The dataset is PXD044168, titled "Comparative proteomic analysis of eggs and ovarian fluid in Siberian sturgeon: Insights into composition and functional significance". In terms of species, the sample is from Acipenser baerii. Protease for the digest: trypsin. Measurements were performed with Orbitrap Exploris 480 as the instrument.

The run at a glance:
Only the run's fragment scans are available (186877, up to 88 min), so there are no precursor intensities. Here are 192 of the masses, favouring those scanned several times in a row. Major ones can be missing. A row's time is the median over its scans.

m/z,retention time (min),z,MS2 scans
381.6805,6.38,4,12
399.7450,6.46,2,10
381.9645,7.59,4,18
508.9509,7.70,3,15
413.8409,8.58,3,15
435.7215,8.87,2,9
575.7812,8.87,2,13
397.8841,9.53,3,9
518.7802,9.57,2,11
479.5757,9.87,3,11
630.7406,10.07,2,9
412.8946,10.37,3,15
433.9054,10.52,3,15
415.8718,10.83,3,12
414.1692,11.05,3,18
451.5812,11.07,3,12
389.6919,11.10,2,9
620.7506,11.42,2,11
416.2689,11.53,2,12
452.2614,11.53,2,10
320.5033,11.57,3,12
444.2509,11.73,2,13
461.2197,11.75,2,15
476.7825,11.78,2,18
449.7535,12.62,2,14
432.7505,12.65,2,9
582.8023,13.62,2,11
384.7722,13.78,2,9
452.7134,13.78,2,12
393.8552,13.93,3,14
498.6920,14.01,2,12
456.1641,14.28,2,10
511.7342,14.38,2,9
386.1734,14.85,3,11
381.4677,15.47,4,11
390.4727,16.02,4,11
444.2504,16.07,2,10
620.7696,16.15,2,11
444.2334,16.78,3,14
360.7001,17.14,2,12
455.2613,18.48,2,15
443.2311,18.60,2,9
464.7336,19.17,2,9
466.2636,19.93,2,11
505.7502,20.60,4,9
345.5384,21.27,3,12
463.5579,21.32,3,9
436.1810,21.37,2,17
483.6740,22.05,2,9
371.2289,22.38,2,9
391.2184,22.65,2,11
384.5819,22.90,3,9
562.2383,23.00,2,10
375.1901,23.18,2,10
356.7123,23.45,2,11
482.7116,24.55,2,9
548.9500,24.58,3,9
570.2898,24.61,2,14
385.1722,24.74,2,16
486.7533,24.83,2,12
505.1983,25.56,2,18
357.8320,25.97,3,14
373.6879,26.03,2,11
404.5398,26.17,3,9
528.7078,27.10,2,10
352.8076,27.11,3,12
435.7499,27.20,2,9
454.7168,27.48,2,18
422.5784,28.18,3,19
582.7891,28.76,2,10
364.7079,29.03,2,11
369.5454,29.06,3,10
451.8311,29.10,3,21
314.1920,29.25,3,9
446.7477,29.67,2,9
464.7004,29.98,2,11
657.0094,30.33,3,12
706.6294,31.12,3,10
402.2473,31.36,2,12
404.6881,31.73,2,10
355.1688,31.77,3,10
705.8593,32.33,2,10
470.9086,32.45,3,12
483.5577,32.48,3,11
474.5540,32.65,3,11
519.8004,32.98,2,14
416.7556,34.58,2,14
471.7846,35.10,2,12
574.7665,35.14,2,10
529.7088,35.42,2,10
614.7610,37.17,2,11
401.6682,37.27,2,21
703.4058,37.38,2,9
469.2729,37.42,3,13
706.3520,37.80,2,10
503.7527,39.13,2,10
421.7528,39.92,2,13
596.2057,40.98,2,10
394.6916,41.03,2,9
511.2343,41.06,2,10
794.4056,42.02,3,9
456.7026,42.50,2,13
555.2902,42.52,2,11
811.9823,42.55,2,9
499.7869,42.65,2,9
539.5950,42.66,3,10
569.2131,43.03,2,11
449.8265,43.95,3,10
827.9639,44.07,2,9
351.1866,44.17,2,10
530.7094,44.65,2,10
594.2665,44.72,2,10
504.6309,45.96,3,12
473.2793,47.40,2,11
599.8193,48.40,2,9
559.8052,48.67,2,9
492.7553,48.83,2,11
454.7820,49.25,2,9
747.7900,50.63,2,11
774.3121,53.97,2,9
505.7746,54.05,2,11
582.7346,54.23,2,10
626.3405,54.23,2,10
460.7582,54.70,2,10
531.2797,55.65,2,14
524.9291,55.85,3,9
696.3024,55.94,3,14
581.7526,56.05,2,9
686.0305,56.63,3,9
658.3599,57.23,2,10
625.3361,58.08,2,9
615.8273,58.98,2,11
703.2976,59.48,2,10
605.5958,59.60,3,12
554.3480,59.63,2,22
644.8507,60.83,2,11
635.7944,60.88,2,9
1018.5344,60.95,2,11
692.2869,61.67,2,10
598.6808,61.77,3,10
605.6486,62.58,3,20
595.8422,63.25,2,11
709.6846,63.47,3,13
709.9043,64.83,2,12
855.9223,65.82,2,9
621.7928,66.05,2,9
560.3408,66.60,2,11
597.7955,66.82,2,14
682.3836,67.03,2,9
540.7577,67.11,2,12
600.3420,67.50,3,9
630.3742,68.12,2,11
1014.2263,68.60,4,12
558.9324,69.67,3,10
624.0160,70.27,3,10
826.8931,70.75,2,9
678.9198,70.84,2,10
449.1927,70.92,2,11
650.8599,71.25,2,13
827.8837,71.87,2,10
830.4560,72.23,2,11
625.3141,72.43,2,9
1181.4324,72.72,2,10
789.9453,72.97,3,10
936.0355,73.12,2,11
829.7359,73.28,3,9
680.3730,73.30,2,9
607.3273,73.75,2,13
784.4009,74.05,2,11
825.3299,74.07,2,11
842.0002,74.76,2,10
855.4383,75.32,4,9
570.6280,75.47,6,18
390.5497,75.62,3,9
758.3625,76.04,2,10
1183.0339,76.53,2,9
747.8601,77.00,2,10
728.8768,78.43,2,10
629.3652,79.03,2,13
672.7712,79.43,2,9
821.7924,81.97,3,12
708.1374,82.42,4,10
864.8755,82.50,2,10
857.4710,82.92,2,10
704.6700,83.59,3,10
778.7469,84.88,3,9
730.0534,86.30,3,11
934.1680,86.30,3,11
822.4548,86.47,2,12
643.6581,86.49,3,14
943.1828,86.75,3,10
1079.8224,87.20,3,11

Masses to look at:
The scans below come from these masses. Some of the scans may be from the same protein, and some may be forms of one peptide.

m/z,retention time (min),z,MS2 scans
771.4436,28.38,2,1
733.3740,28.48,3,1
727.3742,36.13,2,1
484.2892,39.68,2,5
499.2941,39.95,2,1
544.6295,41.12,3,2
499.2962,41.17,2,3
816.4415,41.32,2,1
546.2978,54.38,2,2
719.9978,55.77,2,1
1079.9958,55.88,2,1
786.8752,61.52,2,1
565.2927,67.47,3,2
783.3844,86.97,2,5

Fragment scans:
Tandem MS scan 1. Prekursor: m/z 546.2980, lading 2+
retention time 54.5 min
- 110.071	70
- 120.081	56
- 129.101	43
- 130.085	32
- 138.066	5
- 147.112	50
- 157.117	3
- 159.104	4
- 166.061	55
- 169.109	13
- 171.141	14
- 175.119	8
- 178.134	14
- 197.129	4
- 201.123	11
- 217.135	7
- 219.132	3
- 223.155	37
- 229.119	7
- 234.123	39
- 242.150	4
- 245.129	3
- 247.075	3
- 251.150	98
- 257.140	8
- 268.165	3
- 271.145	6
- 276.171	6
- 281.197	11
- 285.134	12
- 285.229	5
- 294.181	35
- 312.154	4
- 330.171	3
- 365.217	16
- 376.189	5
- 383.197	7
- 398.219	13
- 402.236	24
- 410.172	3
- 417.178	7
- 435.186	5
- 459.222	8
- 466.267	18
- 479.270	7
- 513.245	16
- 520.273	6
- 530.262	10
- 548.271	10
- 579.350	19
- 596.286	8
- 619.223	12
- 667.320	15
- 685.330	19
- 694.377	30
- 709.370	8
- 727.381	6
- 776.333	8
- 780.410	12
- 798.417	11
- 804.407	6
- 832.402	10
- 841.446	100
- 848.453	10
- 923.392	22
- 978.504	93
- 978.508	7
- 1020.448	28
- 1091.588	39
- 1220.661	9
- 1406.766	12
Explained peaks: immonium H at 110.07, immonium F at 120.08, y1-H2O at 129.10, y1-NH3 at 130.09, y1 at 147.11, int DI-CO at 201.12, a2 at 223.16, int DI at 229.12, b2 at 251.15, int HF-CO at 257.14, y2-H2O at 276.17, int HF at 285.13, y2 at 294.18, y3 at 365.22, int FDI at 376.19, b3 at 398.22, y4 at 466.27, b4 at 513.25, y5 at 579.35, y6 at 694.38, b6-H2O at 709.37, b6 at 727.38, b7-H2O at 780.41, b7 at 798.42, y7 at 841.45, y8 at 978.50, precursor at 1091.59
Possible identities:
1. LHFDITAFK (confidence 99%)
Protein: a variant or close relative of Zona pellucida sperm-binding protein 3 (ZP3, A0AAD8FWR2, Acipenser oxyrinchus)

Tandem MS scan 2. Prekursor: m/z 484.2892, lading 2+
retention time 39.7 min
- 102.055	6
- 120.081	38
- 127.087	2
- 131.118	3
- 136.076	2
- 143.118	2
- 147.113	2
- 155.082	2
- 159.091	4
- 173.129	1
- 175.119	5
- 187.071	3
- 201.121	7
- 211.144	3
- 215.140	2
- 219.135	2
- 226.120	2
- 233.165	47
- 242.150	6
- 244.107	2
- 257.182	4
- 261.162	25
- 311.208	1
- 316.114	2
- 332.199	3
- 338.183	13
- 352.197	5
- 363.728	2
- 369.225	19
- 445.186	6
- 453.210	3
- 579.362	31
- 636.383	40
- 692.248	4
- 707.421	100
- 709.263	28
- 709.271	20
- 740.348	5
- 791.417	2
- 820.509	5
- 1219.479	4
Explained peaks: immonium F at 120.08, int GP-CO at 127.09, int GP at 155.08, y1 at 175.12, int PL at 211.14, int AGP at 226.12, a2 at 233.17, int LAG at 242.15, b2 at 261.16, b3 at 332.20, y3-NH3 at 352.20, y3 at 369.23, y5 at 579.36, y6 at 636.38, y7 at 707.42, y8 at 820.51
Possible identities:
1. FLAGPLPPR (confidence 99%)
Protein: a variant or close relative of Zona pellucida sperm-binding protein 3 (ZP3, A0AAD8FWR2, Acipenser oxyrinchus)

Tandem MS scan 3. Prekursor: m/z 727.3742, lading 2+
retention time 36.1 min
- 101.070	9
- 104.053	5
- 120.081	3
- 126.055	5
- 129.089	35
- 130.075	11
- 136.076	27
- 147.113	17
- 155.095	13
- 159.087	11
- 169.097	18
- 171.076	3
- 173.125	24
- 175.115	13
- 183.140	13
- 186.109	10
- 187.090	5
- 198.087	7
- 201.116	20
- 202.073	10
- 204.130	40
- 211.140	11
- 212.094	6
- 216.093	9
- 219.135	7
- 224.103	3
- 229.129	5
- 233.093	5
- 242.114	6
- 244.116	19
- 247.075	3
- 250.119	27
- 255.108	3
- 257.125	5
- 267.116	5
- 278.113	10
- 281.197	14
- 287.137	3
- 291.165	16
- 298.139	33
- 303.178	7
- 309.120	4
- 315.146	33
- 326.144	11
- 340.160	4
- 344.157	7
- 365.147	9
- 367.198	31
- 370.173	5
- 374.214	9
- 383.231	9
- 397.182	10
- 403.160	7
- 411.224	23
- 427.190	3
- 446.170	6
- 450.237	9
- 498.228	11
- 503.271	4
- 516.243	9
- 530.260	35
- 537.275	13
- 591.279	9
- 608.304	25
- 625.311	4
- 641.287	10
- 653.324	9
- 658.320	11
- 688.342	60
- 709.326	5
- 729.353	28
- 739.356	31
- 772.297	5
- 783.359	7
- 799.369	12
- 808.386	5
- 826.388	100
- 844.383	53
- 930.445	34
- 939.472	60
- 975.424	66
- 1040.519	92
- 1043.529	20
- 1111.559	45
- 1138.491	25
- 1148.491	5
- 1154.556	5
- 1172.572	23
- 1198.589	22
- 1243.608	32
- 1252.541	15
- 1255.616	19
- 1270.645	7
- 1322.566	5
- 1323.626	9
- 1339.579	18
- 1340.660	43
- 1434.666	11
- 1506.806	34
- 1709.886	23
Explained peaks: immonium Q at 101.07, y1 at 147.11, y3 at 291.17, a4 at 383.23, b4 at 411.22, y6 at 688.34, y7-NH3 at 799.37, y8 at 930.45, y9 at 1043.53, y10-H2O at 1154.56, y10 at 1172.57, y11 at 1243.61, y12-NH3 at 1323.63, y12 at 1340.66
Possible identities:
1. IPAEINQPNWSGK (confidence 99%)
Protein: a variant or close relative of Zona pellucida sperm-binding protein 3 (ZP3, A0AAD8FWR2, Acipenser oxyrinchus)
Looks chimeric with: LSNYMDAQYYGK [z=2] - y3 at 367.20, y4 at 530.26, y5 at 658.32, y6 at 729.35, y7 at 844.38, y8 at 975.42, y9 at 1138.49

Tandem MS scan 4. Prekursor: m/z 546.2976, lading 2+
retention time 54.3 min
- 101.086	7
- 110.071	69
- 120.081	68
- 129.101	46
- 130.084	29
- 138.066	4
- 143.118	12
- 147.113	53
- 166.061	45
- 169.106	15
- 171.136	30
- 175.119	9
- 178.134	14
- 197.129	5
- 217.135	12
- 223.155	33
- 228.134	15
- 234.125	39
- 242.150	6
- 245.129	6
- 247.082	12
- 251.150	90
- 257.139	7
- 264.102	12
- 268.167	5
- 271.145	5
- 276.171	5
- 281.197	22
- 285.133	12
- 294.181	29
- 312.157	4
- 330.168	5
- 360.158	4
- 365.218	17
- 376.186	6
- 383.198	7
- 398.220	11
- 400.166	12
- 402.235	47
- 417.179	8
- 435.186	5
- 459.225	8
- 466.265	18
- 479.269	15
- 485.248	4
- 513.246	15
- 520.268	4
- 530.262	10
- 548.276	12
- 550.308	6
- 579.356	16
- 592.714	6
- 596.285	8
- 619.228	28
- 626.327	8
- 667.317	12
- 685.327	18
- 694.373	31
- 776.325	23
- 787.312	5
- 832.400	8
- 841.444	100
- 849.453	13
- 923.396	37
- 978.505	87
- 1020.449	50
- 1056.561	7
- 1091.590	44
Same precursor as scan 1 and at about the same time. Recurring here: that scan's b4, y1, y2, y3, y4, y6, y7 and y8.
Explained peaks: immonium H at 110.07, immonium F at 120.08, y1-H2O at 129.10, y1-NH3 at 130.08, y1 at 147.11, a2 at 223.16, b2 at 251.15, int HF-CO at 257.14, y2-H2O at 276.17, int HF at 285.13, y2 at 294.18, int DIT-H2O at 312.16, int DIT at 330.17, y3 at 365.22, int FDI at 376.19, b3 at 398.22, y4 at 466.27, a4 at 485.25, b4 at 513.25, b5 at 626.33, y6 at 694.37, y7 at 841.44, y8 at 978.51, precursor at 1091.59
Possible identities:
1. LHFDITAFK (confidence 99%)
Protein: a variant or close relative of Zona pellucida sperm-binding protein 3 (ZP3, A0AAD8FWR2, Acipenser oxyrinchus)

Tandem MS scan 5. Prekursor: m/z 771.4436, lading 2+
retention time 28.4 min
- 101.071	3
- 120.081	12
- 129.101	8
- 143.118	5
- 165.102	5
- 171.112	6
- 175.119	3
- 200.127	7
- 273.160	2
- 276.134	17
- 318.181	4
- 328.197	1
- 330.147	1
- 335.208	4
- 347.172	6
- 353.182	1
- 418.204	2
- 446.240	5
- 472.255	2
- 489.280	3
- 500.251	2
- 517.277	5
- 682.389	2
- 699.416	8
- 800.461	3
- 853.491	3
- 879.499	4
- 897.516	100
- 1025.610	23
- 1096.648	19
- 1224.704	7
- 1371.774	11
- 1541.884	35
Explained peaks: immonium Q at 101.07, immonium F at 120.08, a2 at 143.12, b2 at 171.11, y1 at 175.12, int FQ at 276.13, b3 at 318.18, int QAK at 328.20, int FQA at 347.17, b4 at 446.24, y4-NH3 at 472.26, y4 at 489.28, b5-NH3 at 500.25, b5 at 517.28, y6-NH3 at 682.39, y6 at 699.42, y7 at 800.46, y8-H2O at 879.50, y8 at 897.52, y9 at 1025.61, y10 at 1096.65, y11 at 1224.70, y12 at 1371.77, precursor at 1541.88
Possible identities:
1. AVFQAKPTPLSVQR (confidence 99%)
Protein: a variant or close relative of Zona pellucida sperm-binding protein 3 (ZP3, A0AAD8FWR2, Acipenser oxyrinchus)

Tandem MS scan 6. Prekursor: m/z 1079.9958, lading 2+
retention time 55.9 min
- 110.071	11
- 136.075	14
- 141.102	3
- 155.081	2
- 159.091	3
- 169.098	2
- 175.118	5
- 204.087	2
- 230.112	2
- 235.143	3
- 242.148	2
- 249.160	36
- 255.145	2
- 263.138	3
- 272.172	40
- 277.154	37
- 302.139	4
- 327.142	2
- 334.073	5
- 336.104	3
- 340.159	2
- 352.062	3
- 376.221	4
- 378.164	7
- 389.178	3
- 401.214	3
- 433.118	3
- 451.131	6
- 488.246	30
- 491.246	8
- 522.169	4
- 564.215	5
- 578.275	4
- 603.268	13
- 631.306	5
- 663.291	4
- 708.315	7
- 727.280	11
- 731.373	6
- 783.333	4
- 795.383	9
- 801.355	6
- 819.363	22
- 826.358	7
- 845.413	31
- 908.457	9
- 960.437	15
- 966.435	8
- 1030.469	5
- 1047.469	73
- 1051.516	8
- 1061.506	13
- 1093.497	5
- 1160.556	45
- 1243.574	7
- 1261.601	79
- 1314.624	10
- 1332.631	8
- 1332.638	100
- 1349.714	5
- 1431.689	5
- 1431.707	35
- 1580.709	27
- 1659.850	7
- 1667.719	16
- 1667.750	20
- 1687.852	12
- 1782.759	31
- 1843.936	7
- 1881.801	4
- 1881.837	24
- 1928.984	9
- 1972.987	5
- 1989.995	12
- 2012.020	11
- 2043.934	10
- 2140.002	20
Explained peaks: immonium Y at 136.08, y1 at 175.12, int YV-CO at 235.14, a2 at 249.16, y2-NH3 at 255.15, int YV at 263.14, y2 at 272.17, b2 at 277.15, int SC(+45.99)V at 336.10, int DSC(+45.99) at 352.06, b3 at 376.22, int YVD at 378.16, y3 at 401.21, int VDSC(+45.99) at 451.13, y4 at 488.25, b4 at 491.25, b5 at 578.28, y5 at 603.27, y11^2+ at 631.31, b6 at 727.28, y6 at 731.37, b7 at 826.36, y7 at 845.41, y8 at 960.44, y9 at 1047.47, b10-H2O at 1093.50, y10 at 1160.56, y11-H2O at 1243.57, y11 at 1261.60, y12-H2O at 1314.62, y12 at 1332.64, y13 at 1431.71, y14 at 1580.71, y15 at 1667.75, y16 at 1782.76, y17 at 1881.84
Possible identities:
1. LYVDSC(+45.99)VATLSN(+0.98)NKDSEPR via the M+1 peak (confidence 90%)
Protein: a variant or close relative of Zona pellucida sperm-binding protein 3 (ZP3, A0AAD8FWR2, Acipenser oxyrinchus)

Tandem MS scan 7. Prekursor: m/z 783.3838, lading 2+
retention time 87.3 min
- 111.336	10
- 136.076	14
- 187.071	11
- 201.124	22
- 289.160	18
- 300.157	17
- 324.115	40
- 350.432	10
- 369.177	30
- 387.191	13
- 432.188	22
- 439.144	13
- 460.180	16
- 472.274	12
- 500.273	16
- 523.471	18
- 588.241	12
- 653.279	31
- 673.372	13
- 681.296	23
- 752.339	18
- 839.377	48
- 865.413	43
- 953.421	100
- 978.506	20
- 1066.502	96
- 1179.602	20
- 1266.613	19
Explained peaks: b2 at 187.07, int LS at 201.12, b3 at 300.16, y2 at 324.12, b4-H2O at 369.18, b4 at 387.19, y3 at 439.14, b5 at 500.27, y5 at 653.28, y6 at 752.34, y7 at 839.38, y8 at 953.42, y9 at 1066.50, y10 at 1179.60, y11 at 1266.61
Possible identities:
1. ADLSLLNSVTLDC(+45.99)R (confidence 99%)
Protein: Zona pellucida sperm-binding protein 3 (ZP3, A0AAD8FWR2, Acipenser oxyrinchus)

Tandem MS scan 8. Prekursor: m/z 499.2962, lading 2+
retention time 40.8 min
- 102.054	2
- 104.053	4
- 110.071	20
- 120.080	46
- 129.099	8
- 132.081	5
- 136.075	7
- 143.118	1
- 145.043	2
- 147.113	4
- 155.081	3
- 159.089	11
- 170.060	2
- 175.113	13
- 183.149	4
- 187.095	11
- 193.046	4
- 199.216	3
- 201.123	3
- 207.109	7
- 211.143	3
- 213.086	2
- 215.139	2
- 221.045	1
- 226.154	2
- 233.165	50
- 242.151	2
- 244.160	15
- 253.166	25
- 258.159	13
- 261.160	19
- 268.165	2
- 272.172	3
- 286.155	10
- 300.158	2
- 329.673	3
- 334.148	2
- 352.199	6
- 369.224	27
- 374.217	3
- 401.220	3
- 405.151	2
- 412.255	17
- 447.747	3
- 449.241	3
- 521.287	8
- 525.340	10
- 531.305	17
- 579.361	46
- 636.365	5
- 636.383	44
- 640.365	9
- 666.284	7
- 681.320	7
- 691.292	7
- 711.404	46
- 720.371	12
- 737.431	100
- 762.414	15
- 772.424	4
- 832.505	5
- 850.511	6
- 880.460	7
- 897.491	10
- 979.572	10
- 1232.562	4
Explained peaks: immonium F at 120.08, int GP at 155.08, int PL-CO at 183.15, int PL at 211.14, int LT at 215.14, a2 at 233.17, b2 at 261.16, int GPL at 268.17, y2 at 272.17, y3-NH3 at 352.20, y3 at 369.22, b4-H2O at 401.22, y5 at 579.36, y6 at 636.38, y7 at 737.43, y8-H2O at 832.51, y8 at 850.51
Possible identities:
1. FLTGPLPPR (confidence 99%)
Protein: a variant or close relative of Zona pellucida sperm-binding protein 3 (ZP3, A0AAD8FWR2, Acipenser oxyrinchus)

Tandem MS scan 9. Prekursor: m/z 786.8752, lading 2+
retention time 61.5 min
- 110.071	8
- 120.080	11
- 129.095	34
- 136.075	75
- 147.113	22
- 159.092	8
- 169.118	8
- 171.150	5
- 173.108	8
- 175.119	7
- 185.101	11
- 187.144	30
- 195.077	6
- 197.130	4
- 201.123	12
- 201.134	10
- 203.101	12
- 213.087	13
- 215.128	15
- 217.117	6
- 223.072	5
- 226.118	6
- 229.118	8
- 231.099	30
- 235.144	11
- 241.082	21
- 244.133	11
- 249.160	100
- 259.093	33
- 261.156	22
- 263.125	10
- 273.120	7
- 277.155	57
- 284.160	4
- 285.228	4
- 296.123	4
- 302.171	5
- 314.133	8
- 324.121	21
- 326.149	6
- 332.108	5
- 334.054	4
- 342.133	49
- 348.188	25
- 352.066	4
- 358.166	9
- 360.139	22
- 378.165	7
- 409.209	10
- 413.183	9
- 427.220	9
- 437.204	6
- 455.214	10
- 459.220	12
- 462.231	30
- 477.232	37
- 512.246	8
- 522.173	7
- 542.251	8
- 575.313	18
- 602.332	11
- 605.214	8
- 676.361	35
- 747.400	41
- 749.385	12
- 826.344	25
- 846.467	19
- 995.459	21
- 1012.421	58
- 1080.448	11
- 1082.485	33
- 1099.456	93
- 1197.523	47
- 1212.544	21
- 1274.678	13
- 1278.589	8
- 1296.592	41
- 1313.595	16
Explained peaks: immonium Y at 136.08, y1 at 147.11, int LS at 201.12, a2 at 249.16, y2 at 261.16, b2 at 277.16, int TLS-H2O at 284.16, int TLS at 302.17, int DSC(+45.99)-H2O at 334.05, int DSC(+45.99) at 352.07, int YVD at 378.17, y4 at 462.23, y5 at 575.31, y6 at 676.36, y7 at 747.40, b7 at 826.34, y8 at 846.47, y9 at 995.46, y11 at 1197.52, y12-H2O at 1278.59, y12 at 1296.59
Possible identities:
1. LYVDSC(+45.99)VATLSNNK (confidence 99%)
Protein: a variant or close relative of Zona pellucida sperm-binding protein 3 (ZP3, A0AAD8FWR2, Acipenser oxyrinchus)

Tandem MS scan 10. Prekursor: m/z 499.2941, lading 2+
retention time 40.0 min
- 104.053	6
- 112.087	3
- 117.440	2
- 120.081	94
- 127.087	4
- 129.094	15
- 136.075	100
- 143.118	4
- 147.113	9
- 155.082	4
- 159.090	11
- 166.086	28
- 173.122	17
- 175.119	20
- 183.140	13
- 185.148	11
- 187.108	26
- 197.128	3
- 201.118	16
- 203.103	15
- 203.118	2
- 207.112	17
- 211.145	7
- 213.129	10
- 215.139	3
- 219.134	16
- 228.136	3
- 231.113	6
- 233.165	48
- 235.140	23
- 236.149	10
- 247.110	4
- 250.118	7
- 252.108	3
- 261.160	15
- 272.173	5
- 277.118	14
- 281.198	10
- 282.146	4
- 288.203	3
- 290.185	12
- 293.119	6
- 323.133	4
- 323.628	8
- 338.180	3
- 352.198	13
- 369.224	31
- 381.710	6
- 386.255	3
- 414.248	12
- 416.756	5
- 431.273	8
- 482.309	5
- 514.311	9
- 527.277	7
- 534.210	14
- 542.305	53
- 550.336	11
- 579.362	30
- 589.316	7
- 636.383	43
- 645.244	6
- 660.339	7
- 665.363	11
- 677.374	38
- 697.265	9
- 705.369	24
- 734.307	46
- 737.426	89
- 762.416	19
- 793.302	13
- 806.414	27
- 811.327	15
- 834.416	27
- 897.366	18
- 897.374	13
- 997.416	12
Same precursor as scan 8. The peaks in common include scan 8's b2, y2, y3, y5, y6 and y7.
Explained peaks: immonium R-NH3 at 112.09, immonium F at 120.08, y1 at 175.12, a2 at 233.17, b2 at 261.16, y2 at 272.17, y5^2+ at 290.19, y3-NH3 at 352.20, y3 at 369.22, y8-H2O^2+ at 416.76, y4 at 482.31, y5 at 579.36, y6 at 636.38, y7 at 737.43
Possible identities:
1. FLTGPLPPR (confidence 99%)
Protein: a variant or close relative of Zona pellucida sperm-binding protein 3 (ZP3, A0AAD8FWR2, Acipenser oxyrinchus)

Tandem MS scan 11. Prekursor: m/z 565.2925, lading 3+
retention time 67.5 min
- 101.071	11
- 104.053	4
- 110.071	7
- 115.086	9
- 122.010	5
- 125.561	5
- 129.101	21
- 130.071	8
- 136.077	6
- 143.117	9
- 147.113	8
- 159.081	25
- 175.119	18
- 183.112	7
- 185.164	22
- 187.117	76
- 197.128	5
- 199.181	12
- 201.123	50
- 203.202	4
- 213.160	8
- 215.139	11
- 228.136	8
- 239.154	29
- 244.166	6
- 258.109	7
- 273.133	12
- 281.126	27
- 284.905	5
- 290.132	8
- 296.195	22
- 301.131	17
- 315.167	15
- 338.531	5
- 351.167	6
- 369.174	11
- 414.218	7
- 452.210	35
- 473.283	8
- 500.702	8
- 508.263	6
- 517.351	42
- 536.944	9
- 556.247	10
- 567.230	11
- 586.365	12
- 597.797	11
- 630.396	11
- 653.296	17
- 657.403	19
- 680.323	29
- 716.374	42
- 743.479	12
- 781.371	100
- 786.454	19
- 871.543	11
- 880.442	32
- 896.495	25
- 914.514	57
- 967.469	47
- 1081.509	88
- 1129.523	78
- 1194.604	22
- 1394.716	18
Against scan 7, the neutral mass is about 128.10 Da heavier. Moved by the same mass: scan 7's y2 to 452.21 (y3 here), y5 to 781.37 (y6 here), y6 to 880.44 (y7 here), y7 to 967.47 (y8 here), y8 to 1081.51 (y9 here).
Explained peaks: y1-H2O at 129.10, y1 at 147.11, int LNS at 315.17, b4-H2O at 369.17, y3 at 452.21, y4 at 567.23, y10^2+ at 597.80, y5 at 680.32, y6 at 781.37, y7 at 880.44, y8 at 967.47, y9 at 1081.51, y10 at 1194.60, y12 at 1394.72
Possible identities:
1. ADLSLLNSVTLDC(+45.99)RK (confidence 99%)
Protein: Zona pellucida sperm-binding protein 3 (ZP3, A0AAD8FWR2, Acipenser oxyrinchus)

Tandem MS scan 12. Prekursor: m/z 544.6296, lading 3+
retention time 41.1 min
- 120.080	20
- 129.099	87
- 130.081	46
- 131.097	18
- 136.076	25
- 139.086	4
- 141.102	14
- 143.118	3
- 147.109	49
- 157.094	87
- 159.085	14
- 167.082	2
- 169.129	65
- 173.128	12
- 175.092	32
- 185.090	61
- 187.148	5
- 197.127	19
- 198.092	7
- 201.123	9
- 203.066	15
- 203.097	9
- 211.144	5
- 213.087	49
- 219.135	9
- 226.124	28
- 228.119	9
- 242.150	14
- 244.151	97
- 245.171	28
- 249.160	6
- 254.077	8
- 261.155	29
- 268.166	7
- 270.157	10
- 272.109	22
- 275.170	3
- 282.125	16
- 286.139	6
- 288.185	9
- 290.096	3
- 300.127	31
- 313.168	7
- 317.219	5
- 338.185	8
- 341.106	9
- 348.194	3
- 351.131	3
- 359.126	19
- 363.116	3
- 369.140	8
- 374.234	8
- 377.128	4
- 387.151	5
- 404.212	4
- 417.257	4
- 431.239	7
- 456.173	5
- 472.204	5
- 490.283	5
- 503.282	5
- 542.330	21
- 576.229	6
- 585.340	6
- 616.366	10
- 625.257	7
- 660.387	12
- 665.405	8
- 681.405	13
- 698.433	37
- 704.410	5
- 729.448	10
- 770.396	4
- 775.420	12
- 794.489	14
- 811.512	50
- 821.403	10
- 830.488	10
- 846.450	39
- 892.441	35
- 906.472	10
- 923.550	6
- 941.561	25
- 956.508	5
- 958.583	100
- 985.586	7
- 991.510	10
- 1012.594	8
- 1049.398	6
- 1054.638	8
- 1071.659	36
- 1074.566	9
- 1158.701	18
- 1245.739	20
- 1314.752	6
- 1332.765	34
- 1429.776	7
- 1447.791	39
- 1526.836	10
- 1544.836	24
Explained peaks: immonium F at 120.08, b2-H2O at 167.08, b2 at 185.09, int DSS at 290.10, b4-H2O at 369.14, y3 at 374.23, int DSSS at 377.13, b4 at 387.15, int FIR at 417.26, b5-H2O at 456.17, y7-NH3 at 794.49, y7 at 811.51, y9-NH3 at 1054.64, y9 at 1071.66, y10 at 1158.70, y11 at 1245.74, y12-H2O at 1314.75, y12 at 1332.77, y13-H2O at 1429.78, y13 at 1447.79, y14-H2O at 1526.84, y14 at 1544.84
Possible identities:
1. SPDSSSFIRPALNKL (confidence 98%)
Protein: a variant or close relative of Zona pellucida sperm-binding protein 3 (ZP3, A0AAD8FWR2, Acipenser oxyrinchus)

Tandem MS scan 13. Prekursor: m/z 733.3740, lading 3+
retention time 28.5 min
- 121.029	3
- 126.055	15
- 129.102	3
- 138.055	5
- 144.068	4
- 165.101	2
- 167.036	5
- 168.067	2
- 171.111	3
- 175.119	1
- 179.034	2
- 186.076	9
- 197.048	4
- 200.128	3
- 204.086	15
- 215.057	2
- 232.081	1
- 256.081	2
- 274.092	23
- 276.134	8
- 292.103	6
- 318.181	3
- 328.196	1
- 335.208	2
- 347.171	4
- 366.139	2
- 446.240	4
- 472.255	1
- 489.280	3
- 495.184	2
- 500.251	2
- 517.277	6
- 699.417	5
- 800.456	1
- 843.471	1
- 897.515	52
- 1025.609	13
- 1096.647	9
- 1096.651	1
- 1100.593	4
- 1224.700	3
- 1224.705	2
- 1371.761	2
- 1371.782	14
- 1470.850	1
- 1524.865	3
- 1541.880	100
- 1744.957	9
Explained peaks: HexNAc fragment at 138.06, HexNAc fragment at 144.07, HexNAc-2H2O at 168.07, b2 at 171.11, y1 at 175.12, HexNAc-H2O at 186.08, HexNAc at 204.09, NeuAc-H2O at 274.09, int FQ at 276.13, NeuAc at 292.10, b3 at 318.18, int QAK at 328.20, int FQA at 347.17, HexHexNAc at 366.14, b4 at 446.24, y4-NH3 at 472.26, y4 at 489.28, b5-NH3 at 500.25, b5 at 517.28, y6 at 699.42, y7 at 800.46, b8 at 843.47, y8 at 897.52, y9 at 1025.61, y10 at 1096.65, y11 at 1224.71, y12 at 1371.78, y13 at 1470.85, Y0 at 1541.88, Y1 at 1744.96
Possible identities:
1. AVFQAKPTPLSVQR, carrying O-linked sugar of composition HexNAc1Hex1NeuAc1 (+656.228 Da) at an undetermined site (confidence 90%)
Protein: a variant or close relative of Zona pellucida sperm-binding protein 3 (ZP3, A0AAD8FWR2, Acipenser oxyrinchus)

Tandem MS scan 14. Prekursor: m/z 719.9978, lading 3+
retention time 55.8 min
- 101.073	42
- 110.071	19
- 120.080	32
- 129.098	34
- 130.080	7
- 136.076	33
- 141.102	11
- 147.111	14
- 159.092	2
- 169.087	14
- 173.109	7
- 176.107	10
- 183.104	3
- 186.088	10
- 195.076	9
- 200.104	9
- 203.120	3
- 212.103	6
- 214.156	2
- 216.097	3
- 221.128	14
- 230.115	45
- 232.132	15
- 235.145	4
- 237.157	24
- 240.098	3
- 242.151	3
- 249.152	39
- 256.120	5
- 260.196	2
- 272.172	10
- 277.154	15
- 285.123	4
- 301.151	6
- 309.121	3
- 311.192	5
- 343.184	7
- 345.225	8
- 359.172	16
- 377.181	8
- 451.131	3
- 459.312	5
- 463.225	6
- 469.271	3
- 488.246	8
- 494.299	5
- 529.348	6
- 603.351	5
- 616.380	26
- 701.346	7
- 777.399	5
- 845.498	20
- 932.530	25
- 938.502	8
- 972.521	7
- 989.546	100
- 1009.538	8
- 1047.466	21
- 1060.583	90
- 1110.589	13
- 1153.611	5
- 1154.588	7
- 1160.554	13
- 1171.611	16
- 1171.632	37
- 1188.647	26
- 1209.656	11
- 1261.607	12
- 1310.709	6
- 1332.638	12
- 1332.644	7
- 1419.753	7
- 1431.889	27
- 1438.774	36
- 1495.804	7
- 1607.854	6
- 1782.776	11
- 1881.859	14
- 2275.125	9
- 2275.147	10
Explained peaks: immonium Y at 136.08, y2 at 272.17, b2 at 277.15, y4 at 488.25, y9 at 1047.47, y10 at 1160.55, y11 at 1261.61, y12 at 1332.64, y16 at 1782.78
Possible identities:
1. LYVDSC(+45.99)VATLSNN(+0.98)KDSEPR (confidence 45%)
2. LYVDSC(+45.99)VATLSN(+0.98)NKDSEPR (confidence 40%)
Same sequence; the site is what is uncertain.
Protein: a variant or close relative of Zona pellucida sperm-binding protein 3 (ZP3, A0AAD8FWR2, Acipenser oxyrinchus)

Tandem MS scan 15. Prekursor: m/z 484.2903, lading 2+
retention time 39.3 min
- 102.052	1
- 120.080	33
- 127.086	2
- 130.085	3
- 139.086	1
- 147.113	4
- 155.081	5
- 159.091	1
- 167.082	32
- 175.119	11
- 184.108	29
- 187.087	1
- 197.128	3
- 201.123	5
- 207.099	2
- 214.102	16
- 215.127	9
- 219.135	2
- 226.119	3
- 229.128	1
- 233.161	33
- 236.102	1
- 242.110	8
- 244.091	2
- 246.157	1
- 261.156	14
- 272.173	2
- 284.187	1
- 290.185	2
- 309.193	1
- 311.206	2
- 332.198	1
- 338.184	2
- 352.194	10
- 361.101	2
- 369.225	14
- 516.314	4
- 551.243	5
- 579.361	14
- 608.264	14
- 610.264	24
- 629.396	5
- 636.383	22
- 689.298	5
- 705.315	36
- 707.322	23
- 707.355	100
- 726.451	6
Same precursor as scan 2 and at about the same time. Shared peaks include that scan's b2, b3, y1, y3, y5 and y6.
Explained peaks: immonium F at 120.08, y1 at 175.12, int AGP at 226.12, b2 at 261.16, y2 at 272.17, y5^2+ at 290.19, b3 at 332.20, y3-NH3 at 352.19, y3 at 369.23, y5 at 579.36, y6 at 636.38
Possible identities:
1. FLAGPLPPR (confidence 99%)
Protein: a variant or close relative of Zona pellucida sperm-binding protein 3 (ZP3, A0AAD8FWR2, Acipenser oxyrinchus)

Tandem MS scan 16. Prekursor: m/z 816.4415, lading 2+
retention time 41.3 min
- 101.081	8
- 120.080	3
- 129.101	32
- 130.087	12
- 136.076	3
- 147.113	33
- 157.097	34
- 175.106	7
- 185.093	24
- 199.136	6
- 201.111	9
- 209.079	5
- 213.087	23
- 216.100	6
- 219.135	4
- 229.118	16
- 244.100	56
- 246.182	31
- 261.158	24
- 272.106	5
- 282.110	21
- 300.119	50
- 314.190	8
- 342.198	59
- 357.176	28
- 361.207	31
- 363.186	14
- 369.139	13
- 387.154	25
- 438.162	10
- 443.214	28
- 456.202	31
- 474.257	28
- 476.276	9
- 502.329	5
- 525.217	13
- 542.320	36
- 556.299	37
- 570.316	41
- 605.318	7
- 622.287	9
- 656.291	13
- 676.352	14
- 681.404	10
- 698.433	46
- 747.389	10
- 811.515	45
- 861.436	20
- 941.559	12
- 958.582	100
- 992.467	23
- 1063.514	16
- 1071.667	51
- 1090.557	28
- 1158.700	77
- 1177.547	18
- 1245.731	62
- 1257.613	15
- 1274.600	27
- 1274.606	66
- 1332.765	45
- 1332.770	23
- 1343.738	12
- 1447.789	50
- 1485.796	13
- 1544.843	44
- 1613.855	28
Same neutral mass as scan 12, in a different charge state and at about the same time. Shared peaks include that scan's b4, y7, y9, y10, y11, y12, y13 and y14.
Explained peaks: immonium F at 120.08, a2 at 157.10, b2 at 185.09, b3-H2O at 282.11, b3 at 300.12, b4-H2O at 369.14, b4 at 387.15, y7 at 811.52, y9 at 1071.67, y10 at 1158.70, y11 at 1245.73, y12 at 1332.77, y13 at 1447.79, y14 at 1544.84
Possible identities:
1. SPDSSSFIRPALNKL (confidence 90%)
2. SPDSSSIFRPALNKL (confidence 10%)
These differ by one swap of neighbours.
Protein: a variant or close relative of Zona pellucida sperm-binding protein 3 (ZP3, A0AAD8FWR2, Acipenser oxyrinchus)

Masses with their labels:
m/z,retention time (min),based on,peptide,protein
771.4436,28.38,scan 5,AVFQAKPTPLSVQR,a variant or close relative of ZP3
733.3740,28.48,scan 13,AVFQAKPTPLSVQR with O-linked sugar of composition HexNAc1Hex1NeuAc1 (+656.228 Da); the site is not settled,a variant or close relative of ZP3
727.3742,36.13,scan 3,IPAEINQPNWSGK,a variant or close relative of ZP3
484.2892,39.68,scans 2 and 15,FLAGPLPPR,a variant or close relative of ZP3
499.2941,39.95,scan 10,FLTGPLPPR,a variant or close relative of ZP3
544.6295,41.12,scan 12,SPDSSSFIRPALNKL,a variant or close relative of ZP3
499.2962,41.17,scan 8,FLTGPLPPR,a variant or close relative of ZP3
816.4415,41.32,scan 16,SPDSSSFIRPALNKL,a variant or close relative of ZP3
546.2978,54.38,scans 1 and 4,LHFDITAFK,a variant or close relative of ZP3
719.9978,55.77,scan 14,LYVDSC(+45.99)VATLSNN(+0.98)KDSEPR (site uncertain),a variant or close relative of ZP3
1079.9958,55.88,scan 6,LYVDSC(+45.99)VATLSN(+0.98)NKDSEPR via the M+1 peak,a variant or close relative of ZP3
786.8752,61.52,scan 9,LYVDSC(+45.99)VATLSNNK,a variant or close relative of ZP3
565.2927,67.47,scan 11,ADLSLLNSVTLDC(+45.99)RK,ZP3
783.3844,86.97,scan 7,ADLSLLNSVTLDC(+45.99)R,ZP3

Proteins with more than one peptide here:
- Scans 1, 2, 3, 4, 5, 6, 7, 8, 9, 10, 11, 12, 13, 14, 15 and 16: 10 peptides of Zona pellucida sperm-binding protein 3 (ZP3, A0AAD8FWR2, Acipenser oxyrinchus) or of its close relatives.